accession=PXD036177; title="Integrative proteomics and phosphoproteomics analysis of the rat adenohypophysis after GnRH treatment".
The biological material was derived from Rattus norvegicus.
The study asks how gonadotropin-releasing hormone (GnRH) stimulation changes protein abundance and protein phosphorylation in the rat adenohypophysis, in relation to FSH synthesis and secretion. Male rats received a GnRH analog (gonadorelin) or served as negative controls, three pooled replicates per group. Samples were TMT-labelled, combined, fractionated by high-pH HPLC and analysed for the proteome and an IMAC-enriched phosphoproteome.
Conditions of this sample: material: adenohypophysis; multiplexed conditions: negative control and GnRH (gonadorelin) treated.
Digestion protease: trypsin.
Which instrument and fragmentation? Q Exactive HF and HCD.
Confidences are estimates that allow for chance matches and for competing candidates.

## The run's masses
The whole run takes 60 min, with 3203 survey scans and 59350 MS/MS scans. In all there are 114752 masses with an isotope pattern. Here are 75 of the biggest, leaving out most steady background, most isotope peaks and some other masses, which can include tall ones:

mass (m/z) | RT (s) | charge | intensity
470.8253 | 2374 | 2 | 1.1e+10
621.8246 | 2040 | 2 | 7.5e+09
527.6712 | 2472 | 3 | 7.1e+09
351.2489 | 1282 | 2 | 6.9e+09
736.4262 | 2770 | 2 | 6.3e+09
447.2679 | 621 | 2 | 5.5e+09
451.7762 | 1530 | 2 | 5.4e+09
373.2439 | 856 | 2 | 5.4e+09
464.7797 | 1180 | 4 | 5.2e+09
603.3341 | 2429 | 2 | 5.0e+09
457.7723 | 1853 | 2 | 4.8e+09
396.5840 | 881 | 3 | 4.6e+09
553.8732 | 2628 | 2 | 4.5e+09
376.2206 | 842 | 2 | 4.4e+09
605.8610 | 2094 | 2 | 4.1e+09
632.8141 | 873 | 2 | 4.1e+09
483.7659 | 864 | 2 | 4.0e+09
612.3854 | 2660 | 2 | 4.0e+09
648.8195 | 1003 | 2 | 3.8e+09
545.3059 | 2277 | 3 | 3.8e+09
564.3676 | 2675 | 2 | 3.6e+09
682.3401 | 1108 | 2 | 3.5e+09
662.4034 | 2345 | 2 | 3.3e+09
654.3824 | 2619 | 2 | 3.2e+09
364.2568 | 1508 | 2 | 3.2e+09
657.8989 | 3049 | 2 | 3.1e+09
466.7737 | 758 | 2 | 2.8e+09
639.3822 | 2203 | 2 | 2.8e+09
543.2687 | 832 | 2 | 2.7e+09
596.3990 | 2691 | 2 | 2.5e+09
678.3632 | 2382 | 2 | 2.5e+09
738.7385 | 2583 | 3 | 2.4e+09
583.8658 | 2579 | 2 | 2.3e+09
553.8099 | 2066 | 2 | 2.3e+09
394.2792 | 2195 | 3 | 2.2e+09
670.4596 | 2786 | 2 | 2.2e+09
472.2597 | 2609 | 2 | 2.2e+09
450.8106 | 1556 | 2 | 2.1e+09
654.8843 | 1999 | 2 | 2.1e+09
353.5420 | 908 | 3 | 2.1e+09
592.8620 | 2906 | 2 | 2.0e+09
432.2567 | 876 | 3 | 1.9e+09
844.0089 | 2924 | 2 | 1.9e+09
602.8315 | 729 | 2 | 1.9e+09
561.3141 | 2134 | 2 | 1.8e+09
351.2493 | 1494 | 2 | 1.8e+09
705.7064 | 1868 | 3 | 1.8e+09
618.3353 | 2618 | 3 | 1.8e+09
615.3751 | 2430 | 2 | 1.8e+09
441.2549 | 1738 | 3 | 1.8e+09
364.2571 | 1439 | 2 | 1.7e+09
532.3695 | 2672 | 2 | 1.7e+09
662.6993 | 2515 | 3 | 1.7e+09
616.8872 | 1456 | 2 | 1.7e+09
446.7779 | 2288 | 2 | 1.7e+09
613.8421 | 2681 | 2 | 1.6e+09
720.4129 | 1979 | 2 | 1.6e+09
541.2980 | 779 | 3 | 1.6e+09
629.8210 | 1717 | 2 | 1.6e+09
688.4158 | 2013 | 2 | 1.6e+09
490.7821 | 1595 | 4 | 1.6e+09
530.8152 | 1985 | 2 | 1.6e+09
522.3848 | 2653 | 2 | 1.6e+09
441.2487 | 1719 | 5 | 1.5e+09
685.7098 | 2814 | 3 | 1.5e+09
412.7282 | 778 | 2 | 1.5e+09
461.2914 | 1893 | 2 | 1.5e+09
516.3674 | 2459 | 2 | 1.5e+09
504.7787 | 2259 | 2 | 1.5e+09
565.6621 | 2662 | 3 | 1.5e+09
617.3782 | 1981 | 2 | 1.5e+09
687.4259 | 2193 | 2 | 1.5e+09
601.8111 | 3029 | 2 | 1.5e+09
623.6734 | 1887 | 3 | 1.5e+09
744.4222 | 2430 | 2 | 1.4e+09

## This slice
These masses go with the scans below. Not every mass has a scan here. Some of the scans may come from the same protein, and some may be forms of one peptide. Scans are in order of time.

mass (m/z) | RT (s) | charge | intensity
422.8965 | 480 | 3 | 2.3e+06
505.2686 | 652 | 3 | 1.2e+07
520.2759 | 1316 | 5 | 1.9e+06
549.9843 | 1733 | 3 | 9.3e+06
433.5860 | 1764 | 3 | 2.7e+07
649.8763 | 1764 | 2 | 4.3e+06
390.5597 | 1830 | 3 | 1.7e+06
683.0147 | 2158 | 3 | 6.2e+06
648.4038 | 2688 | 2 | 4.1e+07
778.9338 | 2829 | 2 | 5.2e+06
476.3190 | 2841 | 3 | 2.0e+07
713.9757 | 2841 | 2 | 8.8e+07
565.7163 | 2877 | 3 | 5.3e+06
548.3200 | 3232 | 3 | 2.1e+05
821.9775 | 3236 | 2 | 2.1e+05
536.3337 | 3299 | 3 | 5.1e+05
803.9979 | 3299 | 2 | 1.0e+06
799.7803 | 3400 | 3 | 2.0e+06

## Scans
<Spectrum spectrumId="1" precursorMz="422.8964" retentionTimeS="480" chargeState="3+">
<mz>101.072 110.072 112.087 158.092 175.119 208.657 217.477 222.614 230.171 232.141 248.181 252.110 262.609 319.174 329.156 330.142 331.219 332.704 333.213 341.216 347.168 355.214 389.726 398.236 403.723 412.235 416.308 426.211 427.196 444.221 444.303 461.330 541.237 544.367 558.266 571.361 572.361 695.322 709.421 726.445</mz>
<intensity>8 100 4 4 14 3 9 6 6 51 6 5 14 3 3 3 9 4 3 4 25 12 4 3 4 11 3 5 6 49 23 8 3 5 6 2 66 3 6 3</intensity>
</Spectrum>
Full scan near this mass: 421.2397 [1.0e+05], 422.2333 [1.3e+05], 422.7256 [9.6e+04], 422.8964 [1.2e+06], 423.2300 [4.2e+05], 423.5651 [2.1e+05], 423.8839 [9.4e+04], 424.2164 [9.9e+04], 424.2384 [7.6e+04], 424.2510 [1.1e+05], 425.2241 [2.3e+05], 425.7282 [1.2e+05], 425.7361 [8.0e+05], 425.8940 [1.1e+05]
Fragment ions:
175.119	y1 +R
331.219	y2 +R
444.303	y3 +L
572.361	y4 +Q
709.421	y5 +H
355.214	y5++
558.266	b5
695.322	b6 +H
158.092	y1-NH3
541.237	b5-NH3
101.072	Q immonium
110.072	H immonium
112.087	R-NH3 immonium
Suggested sequence: GSQREHQLRR
Probability correct: 0.95

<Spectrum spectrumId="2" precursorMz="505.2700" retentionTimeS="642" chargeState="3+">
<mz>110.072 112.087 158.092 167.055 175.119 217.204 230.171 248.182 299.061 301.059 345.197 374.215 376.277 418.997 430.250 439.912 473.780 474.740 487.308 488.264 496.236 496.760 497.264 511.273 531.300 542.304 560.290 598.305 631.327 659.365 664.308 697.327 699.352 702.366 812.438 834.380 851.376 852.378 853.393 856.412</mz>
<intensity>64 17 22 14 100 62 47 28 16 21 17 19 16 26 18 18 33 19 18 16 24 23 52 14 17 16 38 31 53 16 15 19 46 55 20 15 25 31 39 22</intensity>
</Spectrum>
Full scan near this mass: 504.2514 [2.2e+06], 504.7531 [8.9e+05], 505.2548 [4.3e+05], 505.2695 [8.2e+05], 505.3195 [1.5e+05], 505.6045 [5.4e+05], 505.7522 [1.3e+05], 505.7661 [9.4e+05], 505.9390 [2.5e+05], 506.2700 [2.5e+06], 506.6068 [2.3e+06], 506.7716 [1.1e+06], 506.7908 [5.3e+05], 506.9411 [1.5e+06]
Fragment ions:
175.119	y1 +R
374.215	y3 +QA
511.273	y4 +H
598.305	y5 +S
699.352	y6 +T
812.438	y7 +L
345.197	b1 +[+229.1629]-D
560.290	b3 +SQ
631.327	b4 +A
702.366	b5 +A
158.092	y1-NH3
110.072	H immonium
112.087	R-NH3 immonium
230.171	intact tag
Suggested sequence: [+229.1629]-DSQAALTSHQAR
Probability correct: 0.99

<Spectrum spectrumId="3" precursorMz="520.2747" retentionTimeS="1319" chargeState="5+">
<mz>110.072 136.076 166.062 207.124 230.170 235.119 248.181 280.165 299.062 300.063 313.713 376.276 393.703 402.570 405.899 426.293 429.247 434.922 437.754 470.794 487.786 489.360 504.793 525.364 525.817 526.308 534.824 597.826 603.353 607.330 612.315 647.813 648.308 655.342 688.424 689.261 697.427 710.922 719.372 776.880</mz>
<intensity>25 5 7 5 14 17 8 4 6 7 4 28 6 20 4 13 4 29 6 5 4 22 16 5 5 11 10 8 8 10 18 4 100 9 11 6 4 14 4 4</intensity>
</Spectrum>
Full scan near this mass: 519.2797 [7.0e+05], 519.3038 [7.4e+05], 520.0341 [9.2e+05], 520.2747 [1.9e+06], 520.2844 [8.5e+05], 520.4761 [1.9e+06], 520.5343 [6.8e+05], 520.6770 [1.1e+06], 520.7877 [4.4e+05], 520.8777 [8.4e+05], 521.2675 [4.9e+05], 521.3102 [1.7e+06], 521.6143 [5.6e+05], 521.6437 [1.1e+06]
Fragment ions:
376.276	y1 +K[+229.1629]
489.360	y2 +L
313.713	y3++ +H
470.794	y6++ +LNS
534.824	y7++ +Q
603.353	y8++ +H
402.570	y8+++
434.922	y9+++ +P
607.330	b3 +[+229.1629]-YVD
648.308	b9++
525.817	y7-H2O++
526.308	y7-NH3++
207.124	internal PH-CO
235.119	internal PH
110.072	H immonium
136.076	Y immonium
230.170	intact tag
Suggested sequence: [+229.1629]-YVDSSQDRDPHQLNSHLK[+229.1629]
Probability correct: 0.90

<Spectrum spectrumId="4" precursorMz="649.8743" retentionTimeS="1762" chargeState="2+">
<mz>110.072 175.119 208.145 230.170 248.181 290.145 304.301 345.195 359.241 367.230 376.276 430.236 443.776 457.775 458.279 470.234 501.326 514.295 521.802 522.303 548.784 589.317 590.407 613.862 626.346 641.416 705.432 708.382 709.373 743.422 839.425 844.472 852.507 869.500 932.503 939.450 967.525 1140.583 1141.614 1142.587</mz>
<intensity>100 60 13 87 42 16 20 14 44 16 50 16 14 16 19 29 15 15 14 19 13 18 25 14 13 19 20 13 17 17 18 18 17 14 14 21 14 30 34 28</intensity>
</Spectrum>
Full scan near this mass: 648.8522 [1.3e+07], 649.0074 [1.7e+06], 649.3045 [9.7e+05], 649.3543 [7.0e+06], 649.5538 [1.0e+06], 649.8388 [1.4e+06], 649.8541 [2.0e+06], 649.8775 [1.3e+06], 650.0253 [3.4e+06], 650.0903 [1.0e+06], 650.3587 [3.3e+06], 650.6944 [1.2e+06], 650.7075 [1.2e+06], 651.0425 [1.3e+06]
Fragment ions:
175.119	y1 +R
430.236	y4 +TGP
932.503	y8
367.230	b1 +[+229.1629]-H
514.295	b2 +F
869.500	b5 +LIE
110.072	H immonium
230.170	intact tag
Suggested sequence: [+229.1629]-HFLIETGPR
Probability correct: 0.95

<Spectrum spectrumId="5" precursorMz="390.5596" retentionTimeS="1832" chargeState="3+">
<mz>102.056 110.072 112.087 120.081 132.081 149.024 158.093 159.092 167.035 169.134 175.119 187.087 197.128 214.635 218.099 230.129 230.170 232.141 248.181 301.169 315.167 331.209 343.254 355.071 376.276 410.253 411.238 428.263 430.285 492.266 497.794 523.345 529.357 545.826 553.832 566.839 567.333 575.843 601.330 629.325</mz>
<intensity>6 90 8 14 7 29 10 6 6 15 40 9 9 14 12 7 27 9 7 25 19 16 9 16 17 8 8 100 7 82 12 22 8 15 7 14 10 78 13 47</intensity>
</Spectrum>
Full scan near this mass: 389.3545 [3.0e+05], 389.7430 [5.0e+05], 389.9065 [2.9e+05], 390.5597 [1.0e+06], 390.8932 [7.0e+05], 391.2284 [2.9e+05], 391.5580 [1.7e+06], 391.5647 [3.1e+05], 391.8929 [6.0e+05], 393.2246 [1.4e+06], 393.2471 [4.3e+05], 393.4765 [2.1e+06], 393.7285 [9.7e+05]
Fragment ions:
175.119	y1 +R
232.141	y2 +G
331.209	y3 +V
428.263	y4 +P
214.635	y4++
492.266	b2 +[+229.1629]-FD
629.325	b3 +H
315.167	b3++
158.093	y1-NH3
410.253	y4-H2O
411.238	y4-NH3
601.330	a3
169.134	internal PV-CO
197.128	internal PV
110.072	H immonium
112.087	R-NH3 immonium
120.081	F immonium
230.170	intact tag
Suggested sequence: [+229.1629]-FDHLPVGR
Probability correct: 0.99

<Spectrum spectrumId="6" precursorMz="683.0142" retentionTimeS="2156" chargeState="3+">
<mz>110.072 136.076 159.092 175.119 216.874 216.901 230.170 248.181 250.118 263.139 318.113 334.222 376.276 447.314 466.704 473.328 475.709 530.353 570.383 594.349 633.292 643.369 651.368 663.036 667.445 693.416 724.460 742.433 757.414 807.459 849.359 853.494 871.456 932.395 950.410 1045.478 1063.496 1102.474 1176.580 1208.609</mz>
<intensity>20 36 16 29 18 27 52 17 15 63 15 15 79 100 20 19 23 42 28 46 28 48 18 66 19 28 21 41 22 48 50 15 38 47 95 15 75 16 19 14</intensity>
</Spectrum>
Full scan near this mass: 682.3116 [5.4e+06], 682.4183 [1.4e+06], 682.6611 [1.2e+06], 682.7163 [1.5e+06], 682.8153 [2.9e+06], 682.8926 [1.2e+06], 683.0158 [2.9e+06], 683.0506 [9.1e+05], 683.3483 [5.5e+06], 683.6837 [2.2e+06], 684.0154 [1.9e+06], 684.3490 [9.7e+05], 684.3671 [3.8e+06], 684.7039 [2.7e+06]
Fragment ions:
376.276	y1 +K[+229.1629]
447.314	y2 +A
594.349	y3 +M[+15.9949]
757.414	y4 +Y
871.456	y5 +N
633.292	b3 +[+229.1629]-NC[+57.0215]E
849.359	b5 +TD
950.410	b6 +T
1063.496	b7 +L
1176.580	b8 +I
530.353	y3-CH4SO
693.416	y4-CH4SO
807.459	y5-CH4SO
932.395	b6-H2O
1045.478	b7-H2O
136.076	Y immonium
230.170	intact tag
Suggested sequence: [+229.1629]-NC[+57.0215]ETDTLINYM[+15.9949]AK[+229.1629]
Probability correct: 0.99

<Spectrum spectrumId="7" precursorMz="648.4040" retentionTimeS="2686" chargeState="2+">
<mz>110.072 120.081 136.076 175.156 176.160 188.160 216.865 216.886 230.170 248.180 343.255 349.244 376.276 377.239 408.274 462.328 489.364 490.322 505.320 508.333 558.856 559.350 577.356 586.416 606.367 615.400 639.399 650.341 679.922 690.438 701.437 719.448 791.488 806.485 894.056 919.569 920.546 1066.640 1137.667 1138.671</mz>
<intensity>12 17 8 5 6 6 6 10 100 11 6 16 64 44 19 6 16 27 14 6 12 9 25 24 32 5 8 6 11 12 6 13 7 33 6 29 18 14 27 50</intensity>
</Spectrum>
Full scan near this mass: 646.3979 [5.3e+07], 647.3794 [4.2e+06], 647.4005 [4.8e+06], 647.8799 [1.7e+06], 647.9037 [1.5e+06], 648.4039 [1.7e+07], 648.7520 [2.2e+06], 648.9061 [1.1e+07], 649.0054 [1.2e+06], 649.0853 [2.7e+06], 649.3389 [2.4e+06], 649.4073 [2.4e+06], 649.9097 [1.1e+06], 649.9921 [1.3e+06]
Fragment ions:
376.276	y1 +K[+229.1629]
505.320	y2 +E
606.367	y3 +T
719.448	y4 +I
806.485	y5 +S
919.569	y6 +L
377.239	b1 +[+229.1629]-F
490.322	b2 +L
577.356	b3 +S
690.438	b4 +I
791.488	b5 +T
701.437	y4-H2O
559.350	b3-H2O
349.244	a1
462.328	a2
639.399	precursor-H2O++
120.081	F immonium
230.170	intact tag
Suggested sequence: [+229.1629]-FLSITEK[+229.1629]
Probability correct: 0.55
Runners-up: [+229.1629]-FLSLTEK[+229.1629] (confidence 0.40)
The I/L forms fit the peaks equally well.

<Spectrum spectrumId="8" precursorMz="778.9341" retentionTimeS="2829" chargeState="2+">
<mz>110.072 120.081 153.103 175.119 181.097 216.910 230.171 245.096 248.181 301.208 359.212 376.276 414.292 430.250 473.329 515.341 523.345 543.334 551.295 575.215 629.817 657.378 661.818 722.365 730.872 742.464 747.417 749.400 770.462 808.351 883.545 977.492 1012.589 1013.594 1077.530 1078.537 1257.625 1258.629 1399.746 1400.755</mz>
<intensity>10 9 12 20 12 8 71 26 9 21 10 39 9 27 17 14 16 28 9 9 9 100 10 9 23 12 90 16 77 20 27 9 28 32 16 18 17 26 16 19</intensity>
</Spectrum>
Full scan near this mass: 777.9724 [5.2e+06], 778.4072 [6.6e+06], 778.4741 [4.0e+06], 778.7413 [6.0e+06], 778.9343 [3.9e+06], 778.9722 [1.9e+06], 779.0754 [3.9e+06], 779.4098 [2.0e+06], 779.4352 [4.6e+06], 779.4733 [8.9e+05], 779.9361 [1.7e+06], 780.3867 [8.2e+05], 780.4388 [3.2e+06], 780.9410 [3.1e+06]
Fragment ions:
376.276	y1 +K[+229.1629]
523.345	y2 +F
301.208	b1 +[+229.1629]-A
808.351	b5
120.081	F immonium
230.171	intact tag
Suggested sequence: [+229.1629]-AMC[+57.0215]TDILFK[+229.1629]
Probability correct: 0.90

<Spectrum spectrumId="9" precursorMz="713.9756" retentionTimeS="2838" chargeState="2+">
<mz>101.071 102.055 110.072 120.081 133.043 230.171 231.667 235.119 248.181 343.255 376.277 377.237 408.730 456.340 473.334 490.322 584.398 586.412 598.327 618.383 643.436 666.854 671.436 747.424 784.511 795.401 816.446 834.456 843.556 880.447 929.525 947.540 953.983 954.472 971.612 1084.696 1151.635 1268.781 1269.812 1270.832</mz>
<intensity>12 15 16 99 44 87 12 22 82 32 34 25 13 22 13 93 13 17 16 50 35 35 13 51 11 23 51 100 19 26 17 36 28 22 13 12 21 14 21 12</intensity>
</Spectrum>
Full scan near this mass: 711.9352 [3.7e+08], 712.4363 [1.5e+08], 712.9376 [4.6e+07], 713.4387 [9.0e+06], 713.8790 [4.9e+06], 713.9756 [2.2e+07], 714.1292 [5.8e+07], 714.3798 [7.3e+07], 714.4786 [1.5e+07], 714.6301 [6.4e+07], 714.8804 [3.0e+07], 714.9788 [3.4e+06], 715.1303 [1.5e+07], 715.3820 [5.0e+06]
Fragment ions:
376.277	y1 +K[+229.1629]
586.412	y3 +PL
643.436	y4 +G
843.556	y6 +SL
971.612	y7 +Q
1084.696	y8 +I
343.255	b1 +[+229.1629]-L
456.340	b2 +I
584.398	b3 +Q
671.436	b4 +S
784.511	b5 +L
101.071	Q immonium
230.171	intact tag
Suggested sequence: [+229.1629]-LIQSLGPLK[+229.1629]
Probability correct: 0.99

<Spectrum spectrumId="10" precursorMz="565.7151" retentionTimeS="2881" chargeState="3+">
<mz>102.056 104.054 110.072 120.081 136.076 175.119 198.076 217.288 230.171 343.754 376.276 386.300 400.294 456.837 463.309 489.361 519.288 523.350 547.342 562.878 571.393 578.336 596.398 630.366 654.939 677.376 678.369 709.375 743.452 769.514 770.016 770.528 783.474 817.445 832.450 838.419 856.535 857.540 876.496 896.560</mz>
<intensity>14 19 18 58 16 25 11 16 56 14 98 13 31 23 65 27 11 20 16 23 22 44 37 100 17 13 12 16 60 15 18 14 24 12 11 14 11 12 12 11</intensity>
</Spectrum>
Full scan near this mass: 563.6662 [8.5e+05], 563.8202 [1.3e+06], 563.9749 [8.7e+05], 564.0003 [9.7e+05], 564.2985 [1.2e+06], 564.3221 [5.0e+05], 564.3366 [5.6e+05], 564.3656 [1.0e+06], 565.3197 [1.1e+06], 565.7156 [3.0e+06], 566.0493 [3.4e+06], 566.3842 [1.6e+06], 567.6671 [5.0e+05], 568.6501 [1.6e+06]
Fragment ions:
175.119	y1 +R
571.393	y5
783.474	y7 +PD
896.560	y8 +L
343.754	b2++ +[+229.1629]-K[+229.1629]V
400.294	b3++ +I
456.837	b4++ +L
562.878	b6++ +PD
654.939	b8++ +LA
230.171	intact tag
Suggested sequence: [+229.1629]-K[+229.1629]VILPDLAVLR
Probability correct: 0.99

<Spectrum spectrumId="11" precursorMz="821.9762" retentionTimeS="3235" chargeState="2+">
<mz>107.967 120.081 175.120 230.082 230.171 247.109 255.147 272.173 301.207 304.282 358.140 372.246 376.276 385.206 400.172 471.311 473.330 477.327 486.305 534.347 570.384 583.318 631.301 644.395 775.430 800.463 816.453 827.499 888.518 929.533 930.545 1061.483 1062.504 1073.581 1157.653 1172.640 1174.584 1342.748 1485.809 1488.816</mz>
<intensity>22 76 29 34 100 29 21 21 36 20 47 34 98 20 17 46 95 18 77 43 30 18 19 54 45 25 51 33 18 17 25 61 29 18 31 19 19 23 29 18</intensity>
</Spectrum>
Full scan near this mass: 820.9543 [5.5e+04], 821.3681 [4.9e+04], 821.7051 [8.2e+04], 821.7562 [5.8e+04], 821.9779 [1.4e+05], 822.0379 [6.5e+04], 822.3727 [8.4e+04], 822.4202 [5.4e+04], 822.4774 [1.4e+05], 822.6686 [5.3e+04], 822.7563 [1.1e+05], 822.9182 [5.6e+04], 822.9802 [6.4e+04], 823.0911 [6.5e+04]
Fragment ions:
175.120	y1 +R
272.173	y2 +P
486.305	y4 +LT
827.499	y7 +LID
1073.581	y9 +MD
1172.640	y10 +V
1342.748	y12 +AV
301.207	b1 +[+229.1629]-A
372.246	b2 +A
471.311	b3 +V
570.384	b4 +V
816.453	b6 +MD
929.533	b7 +L
1157.653	b9 +ID
255.147	y2-NH3
583.318	y5-H2O
230.171	intact tag
Suggested sequence: [+229.1629]-AAVVMDLIDLTPR
Probability correct: 0.99

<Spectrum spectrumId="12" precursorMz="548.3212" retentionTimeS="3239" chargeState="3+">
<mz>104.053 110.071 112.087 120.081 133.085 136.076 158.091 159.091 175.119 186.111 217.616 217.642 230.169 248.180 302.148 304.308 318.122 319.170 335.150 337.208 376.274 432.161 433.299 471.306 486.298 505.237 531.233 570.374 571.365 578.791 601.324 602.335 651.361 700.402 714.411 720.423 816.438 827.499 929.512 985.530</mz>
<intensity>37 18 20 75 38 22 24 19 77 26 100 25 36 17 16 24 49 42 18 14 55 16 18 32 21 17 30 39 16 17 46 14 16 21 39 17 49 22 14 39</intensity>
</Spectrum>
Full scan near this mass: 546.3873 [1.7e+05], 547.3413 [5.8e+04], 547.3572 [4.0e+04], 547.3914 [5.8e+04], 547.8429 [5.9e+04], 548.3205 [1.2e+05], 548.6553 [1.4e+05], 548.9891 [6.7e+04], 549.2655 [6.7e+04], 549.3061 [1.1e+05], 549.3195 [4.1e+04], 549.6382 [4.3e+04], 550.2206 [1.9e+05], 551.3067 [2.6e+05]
The same neutral mass as scan 11, at another charge and at about the same time. Recurring here: scan 11's b3, b4, b6, b7, y1, y4 and y7.
Fragment ions:
175.119	y1 +R
486.298	y4 +LTP
601.324	y5 +D
714.411	y6 +I
827.499	y7 +L
471.306	b3 +[+229.1629]-AAV
570.374	b4 +V
816.438	b6 +MD
929.512	b7 +L
158.091	y1-NH3
104.053	M immonium
112.087	R-NH3 immonium
230.169	intact tag
Suggested sequence: [+229.1629]-AAVVMDLIDLTPR
Probability correct: 0.99

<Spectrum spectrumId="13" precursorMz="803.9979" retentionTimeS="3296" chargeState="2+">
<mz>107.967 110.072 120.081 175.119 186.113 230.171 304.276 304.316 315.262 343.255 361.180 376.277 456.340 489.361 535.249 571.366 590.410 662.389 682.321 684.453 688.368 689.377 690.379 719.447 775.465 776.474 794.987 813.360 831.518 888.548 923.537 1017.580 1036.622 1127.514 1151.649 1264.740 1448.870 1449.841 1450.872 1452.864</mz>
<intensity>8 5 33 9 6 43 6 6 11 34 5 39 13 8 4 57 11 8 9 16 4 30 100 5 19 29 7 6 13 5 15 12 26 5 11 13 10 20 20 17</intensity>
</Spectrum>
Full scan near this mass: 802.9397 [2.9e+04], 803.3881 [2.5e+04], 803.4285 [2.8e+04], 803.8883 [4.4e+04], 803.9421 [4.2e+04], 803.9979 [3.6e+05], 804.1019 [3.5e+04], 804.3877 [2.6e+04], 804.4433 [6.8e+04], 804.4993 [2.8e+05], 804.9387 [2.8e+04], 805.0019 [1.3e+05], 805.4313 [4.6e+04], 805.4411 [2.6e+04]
Fragment ions:
376.277	y1 +K[+229.1629]
489.361	y2 +L
590.410	y3 +T
719.447	y4 +E
776.474	y5 +G
923.537	y6 +F
1036.622	y7 +L
1151.649	y8 +D
1264.740	y9 +L
343.255	b1 +[+229.1629]-L
456.340	b2 +L
571.366	b3 +D
684.453	b4 +L
831.518	b5 +F
888.548	b6 +G
1017.580	b7 +E
315.262	a1
794.987	precursor-H2O++
120.081	F immonium
230.171	intact tag
Suggested sequence: [+229.1629]-LLDLFGETLK[+229.1629]
Probability correct: 0.99

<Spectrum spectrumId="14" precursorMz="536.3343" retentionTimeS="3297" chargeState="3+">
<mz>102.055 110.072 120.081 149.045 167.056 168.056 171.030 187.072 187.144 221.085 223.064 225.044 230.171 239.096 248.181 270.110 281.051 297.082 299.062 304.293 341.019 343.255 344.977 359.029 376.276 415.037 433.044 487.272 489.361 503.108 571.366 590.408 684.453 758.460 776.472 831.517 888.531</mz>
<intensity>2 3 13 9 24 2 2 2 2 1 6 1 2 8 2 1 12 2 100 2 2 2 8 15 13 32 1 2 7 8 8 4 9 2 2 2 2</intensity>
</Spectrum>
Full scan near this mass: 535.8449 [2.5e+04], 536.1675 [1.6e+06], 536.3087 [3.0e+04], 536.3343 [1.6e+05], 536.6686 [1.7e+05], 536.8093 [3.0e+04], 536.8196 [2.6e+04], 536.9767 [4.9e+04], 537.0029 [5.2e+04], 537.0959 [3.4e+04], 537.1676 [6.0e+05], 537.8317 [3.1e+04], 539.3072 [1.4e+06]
Same neutral mass as scan 13, in a different charge state and at about the same time. Recurring here: scan 13's b1, b3, b4, b5, y1, y2, y3 and y5.
Fragment ions:
376.276	y1 +K[+229.1629]
489.361	y2 +L
590.408	y3 +T
776.472	y5 +GE
343.255	b1 +[+229.1629]-L
571.366	b3 +LD
684.453	b4 +L
831.517	b5 +F
758.460	y5-H2O
102.055	E immonium
120.081	F immonium
230.171	intact tag
Suggested sequence: [+229.1629]-LLDLFGETLK[+229.1629]
Probability correct: 0.99

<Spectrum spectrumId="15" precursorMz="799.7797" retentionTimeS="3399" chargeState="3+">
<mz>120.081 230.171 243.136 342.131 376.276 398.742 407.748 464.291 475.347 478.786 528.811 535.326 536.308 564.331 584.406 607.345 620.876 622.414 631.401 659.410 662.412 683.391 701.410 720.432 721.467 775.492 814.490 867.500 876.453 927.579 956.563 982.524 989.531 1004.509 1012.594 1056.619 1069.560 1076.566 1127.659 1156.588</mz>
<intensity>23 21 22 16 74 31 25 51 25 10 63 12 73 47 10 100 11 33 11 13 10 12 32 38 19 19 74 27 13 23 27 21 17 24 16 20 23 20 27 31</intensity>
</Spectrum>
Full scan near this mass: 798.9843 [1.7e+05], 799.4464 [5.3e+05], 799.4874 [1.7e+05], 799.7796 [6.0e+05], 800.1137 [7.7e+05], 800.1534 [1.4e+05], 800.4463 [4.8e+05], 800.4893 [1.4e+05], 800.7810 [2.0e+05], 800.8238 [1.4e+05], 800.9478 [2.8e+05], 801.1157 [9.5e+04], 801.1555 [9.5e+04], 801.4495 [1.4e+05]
Fragment ions:
376.276	y1 +K[+229.1629]
536.308	y2 +C[+57.0215]
607.345	y3 +A
720.432	y4 +L
867.500	y5 +F
982.524	y6 +D
1069.560	y7 +S
1156.588	y8 +S
701.410	b5
814.490	b6 +L
927.579	b7 +L
1056.619	b8 +E
1127.659	b9 +A
683.391	b5-H2O
243.136	internal LE
120.081	F immonium
230.171	intact tag
Suggested sequence: [+229.1629]-VSSPTLLEALSSDFLAC[+57.0215]K[+229.1629] with an M+1 precursor
Probability correct: 0.99

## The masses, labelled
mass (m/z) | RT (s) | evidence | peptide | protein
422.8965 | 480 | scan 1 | GSQREHQLRR | Pcnt
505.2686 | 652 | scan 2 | [+229.1629]-DSQAALTSHQAR | C2cd3
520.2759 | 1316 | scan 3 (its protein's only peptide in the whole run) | [+229.1629]-YVDSSQDRDPHQLNSHLK[+229.1629] | Cav2 (rests on one peptide)
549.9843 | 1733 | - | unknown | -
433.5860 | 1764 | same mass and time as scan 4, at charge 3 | [+229.1629]-HFLIETGPR | Tns1
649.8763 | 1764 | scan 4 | [+229.1629]-HFLIETGPR | Tns1
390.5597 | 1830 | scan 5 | [+229.1629]-FDHLPVGR | C2cd3
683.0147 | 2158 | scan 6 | [+229.1629]-NC[+57.0215]ETDTLINYM[+15.9949]AK[+229.1629] | Sec24c
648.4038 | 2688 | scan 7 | [+229.1629]-FLSITEK[+229.1629] (I or L uncertain) | Plcb4
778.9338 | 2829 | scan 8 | [+229.1629]-AMC[+57.0215]TDILFK[+229.1629] | Plcb4
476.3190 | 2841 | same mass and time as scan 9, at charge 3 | [+229.1629]-LIQSLGPLK[+229.1629] | Inpp1
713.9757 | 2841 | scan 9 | [+229.1629]-LIQSLGPLK[+229.1629] | Inpp1
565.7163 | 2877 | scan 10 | [+229.1629]-K[+229.1629]VILPDLAVLR | Plcb4
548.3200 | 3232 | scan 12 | [+229.1629]-AAVVMDLIDLTPR | Nsd1
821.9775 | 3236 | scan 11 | [+229.1629]-AAVVMDLIDLTPR | Nsd1
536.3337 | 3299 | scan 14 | [+229.1629]-LLDLFGETLK[+229.1629] | Pcnt
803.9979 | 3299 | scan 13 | [+229.1629]-LLDLFGETLK[+229.1629] | Pcnt
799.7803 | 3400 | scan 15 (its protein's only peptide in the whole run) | [+229.1629]-VSSPTLLEALSSDFLAC[+57.0215]K[+229.1629] with an M+1 precursor | Trim56 (rests on one peptide)

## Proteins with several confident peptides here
- Scans 1, 13 and 14: 2 peptides of Pericentrin (Pcnt, A0ABK0LT86). These scans cover residues 941-950 and 2140-2149 of its 2921 residues.
- Scans 2 and 5: 2 peptides of C2 domain containing 3 centriole elongation regulator (C2cd3, A0ABK0LBS4). These scans cover residues 126-133 and 1947-1958 of its 2324 residues.
- Scans 7, 8 and 10: 3 peptides of 1-phosphatidylinositol 4,5-bisphosphate phosphodiesterase beta-4 (Plcb4, Q9QW07). These scans cover residues 378-386, 761-771 and 841-847 of its 1175 residues.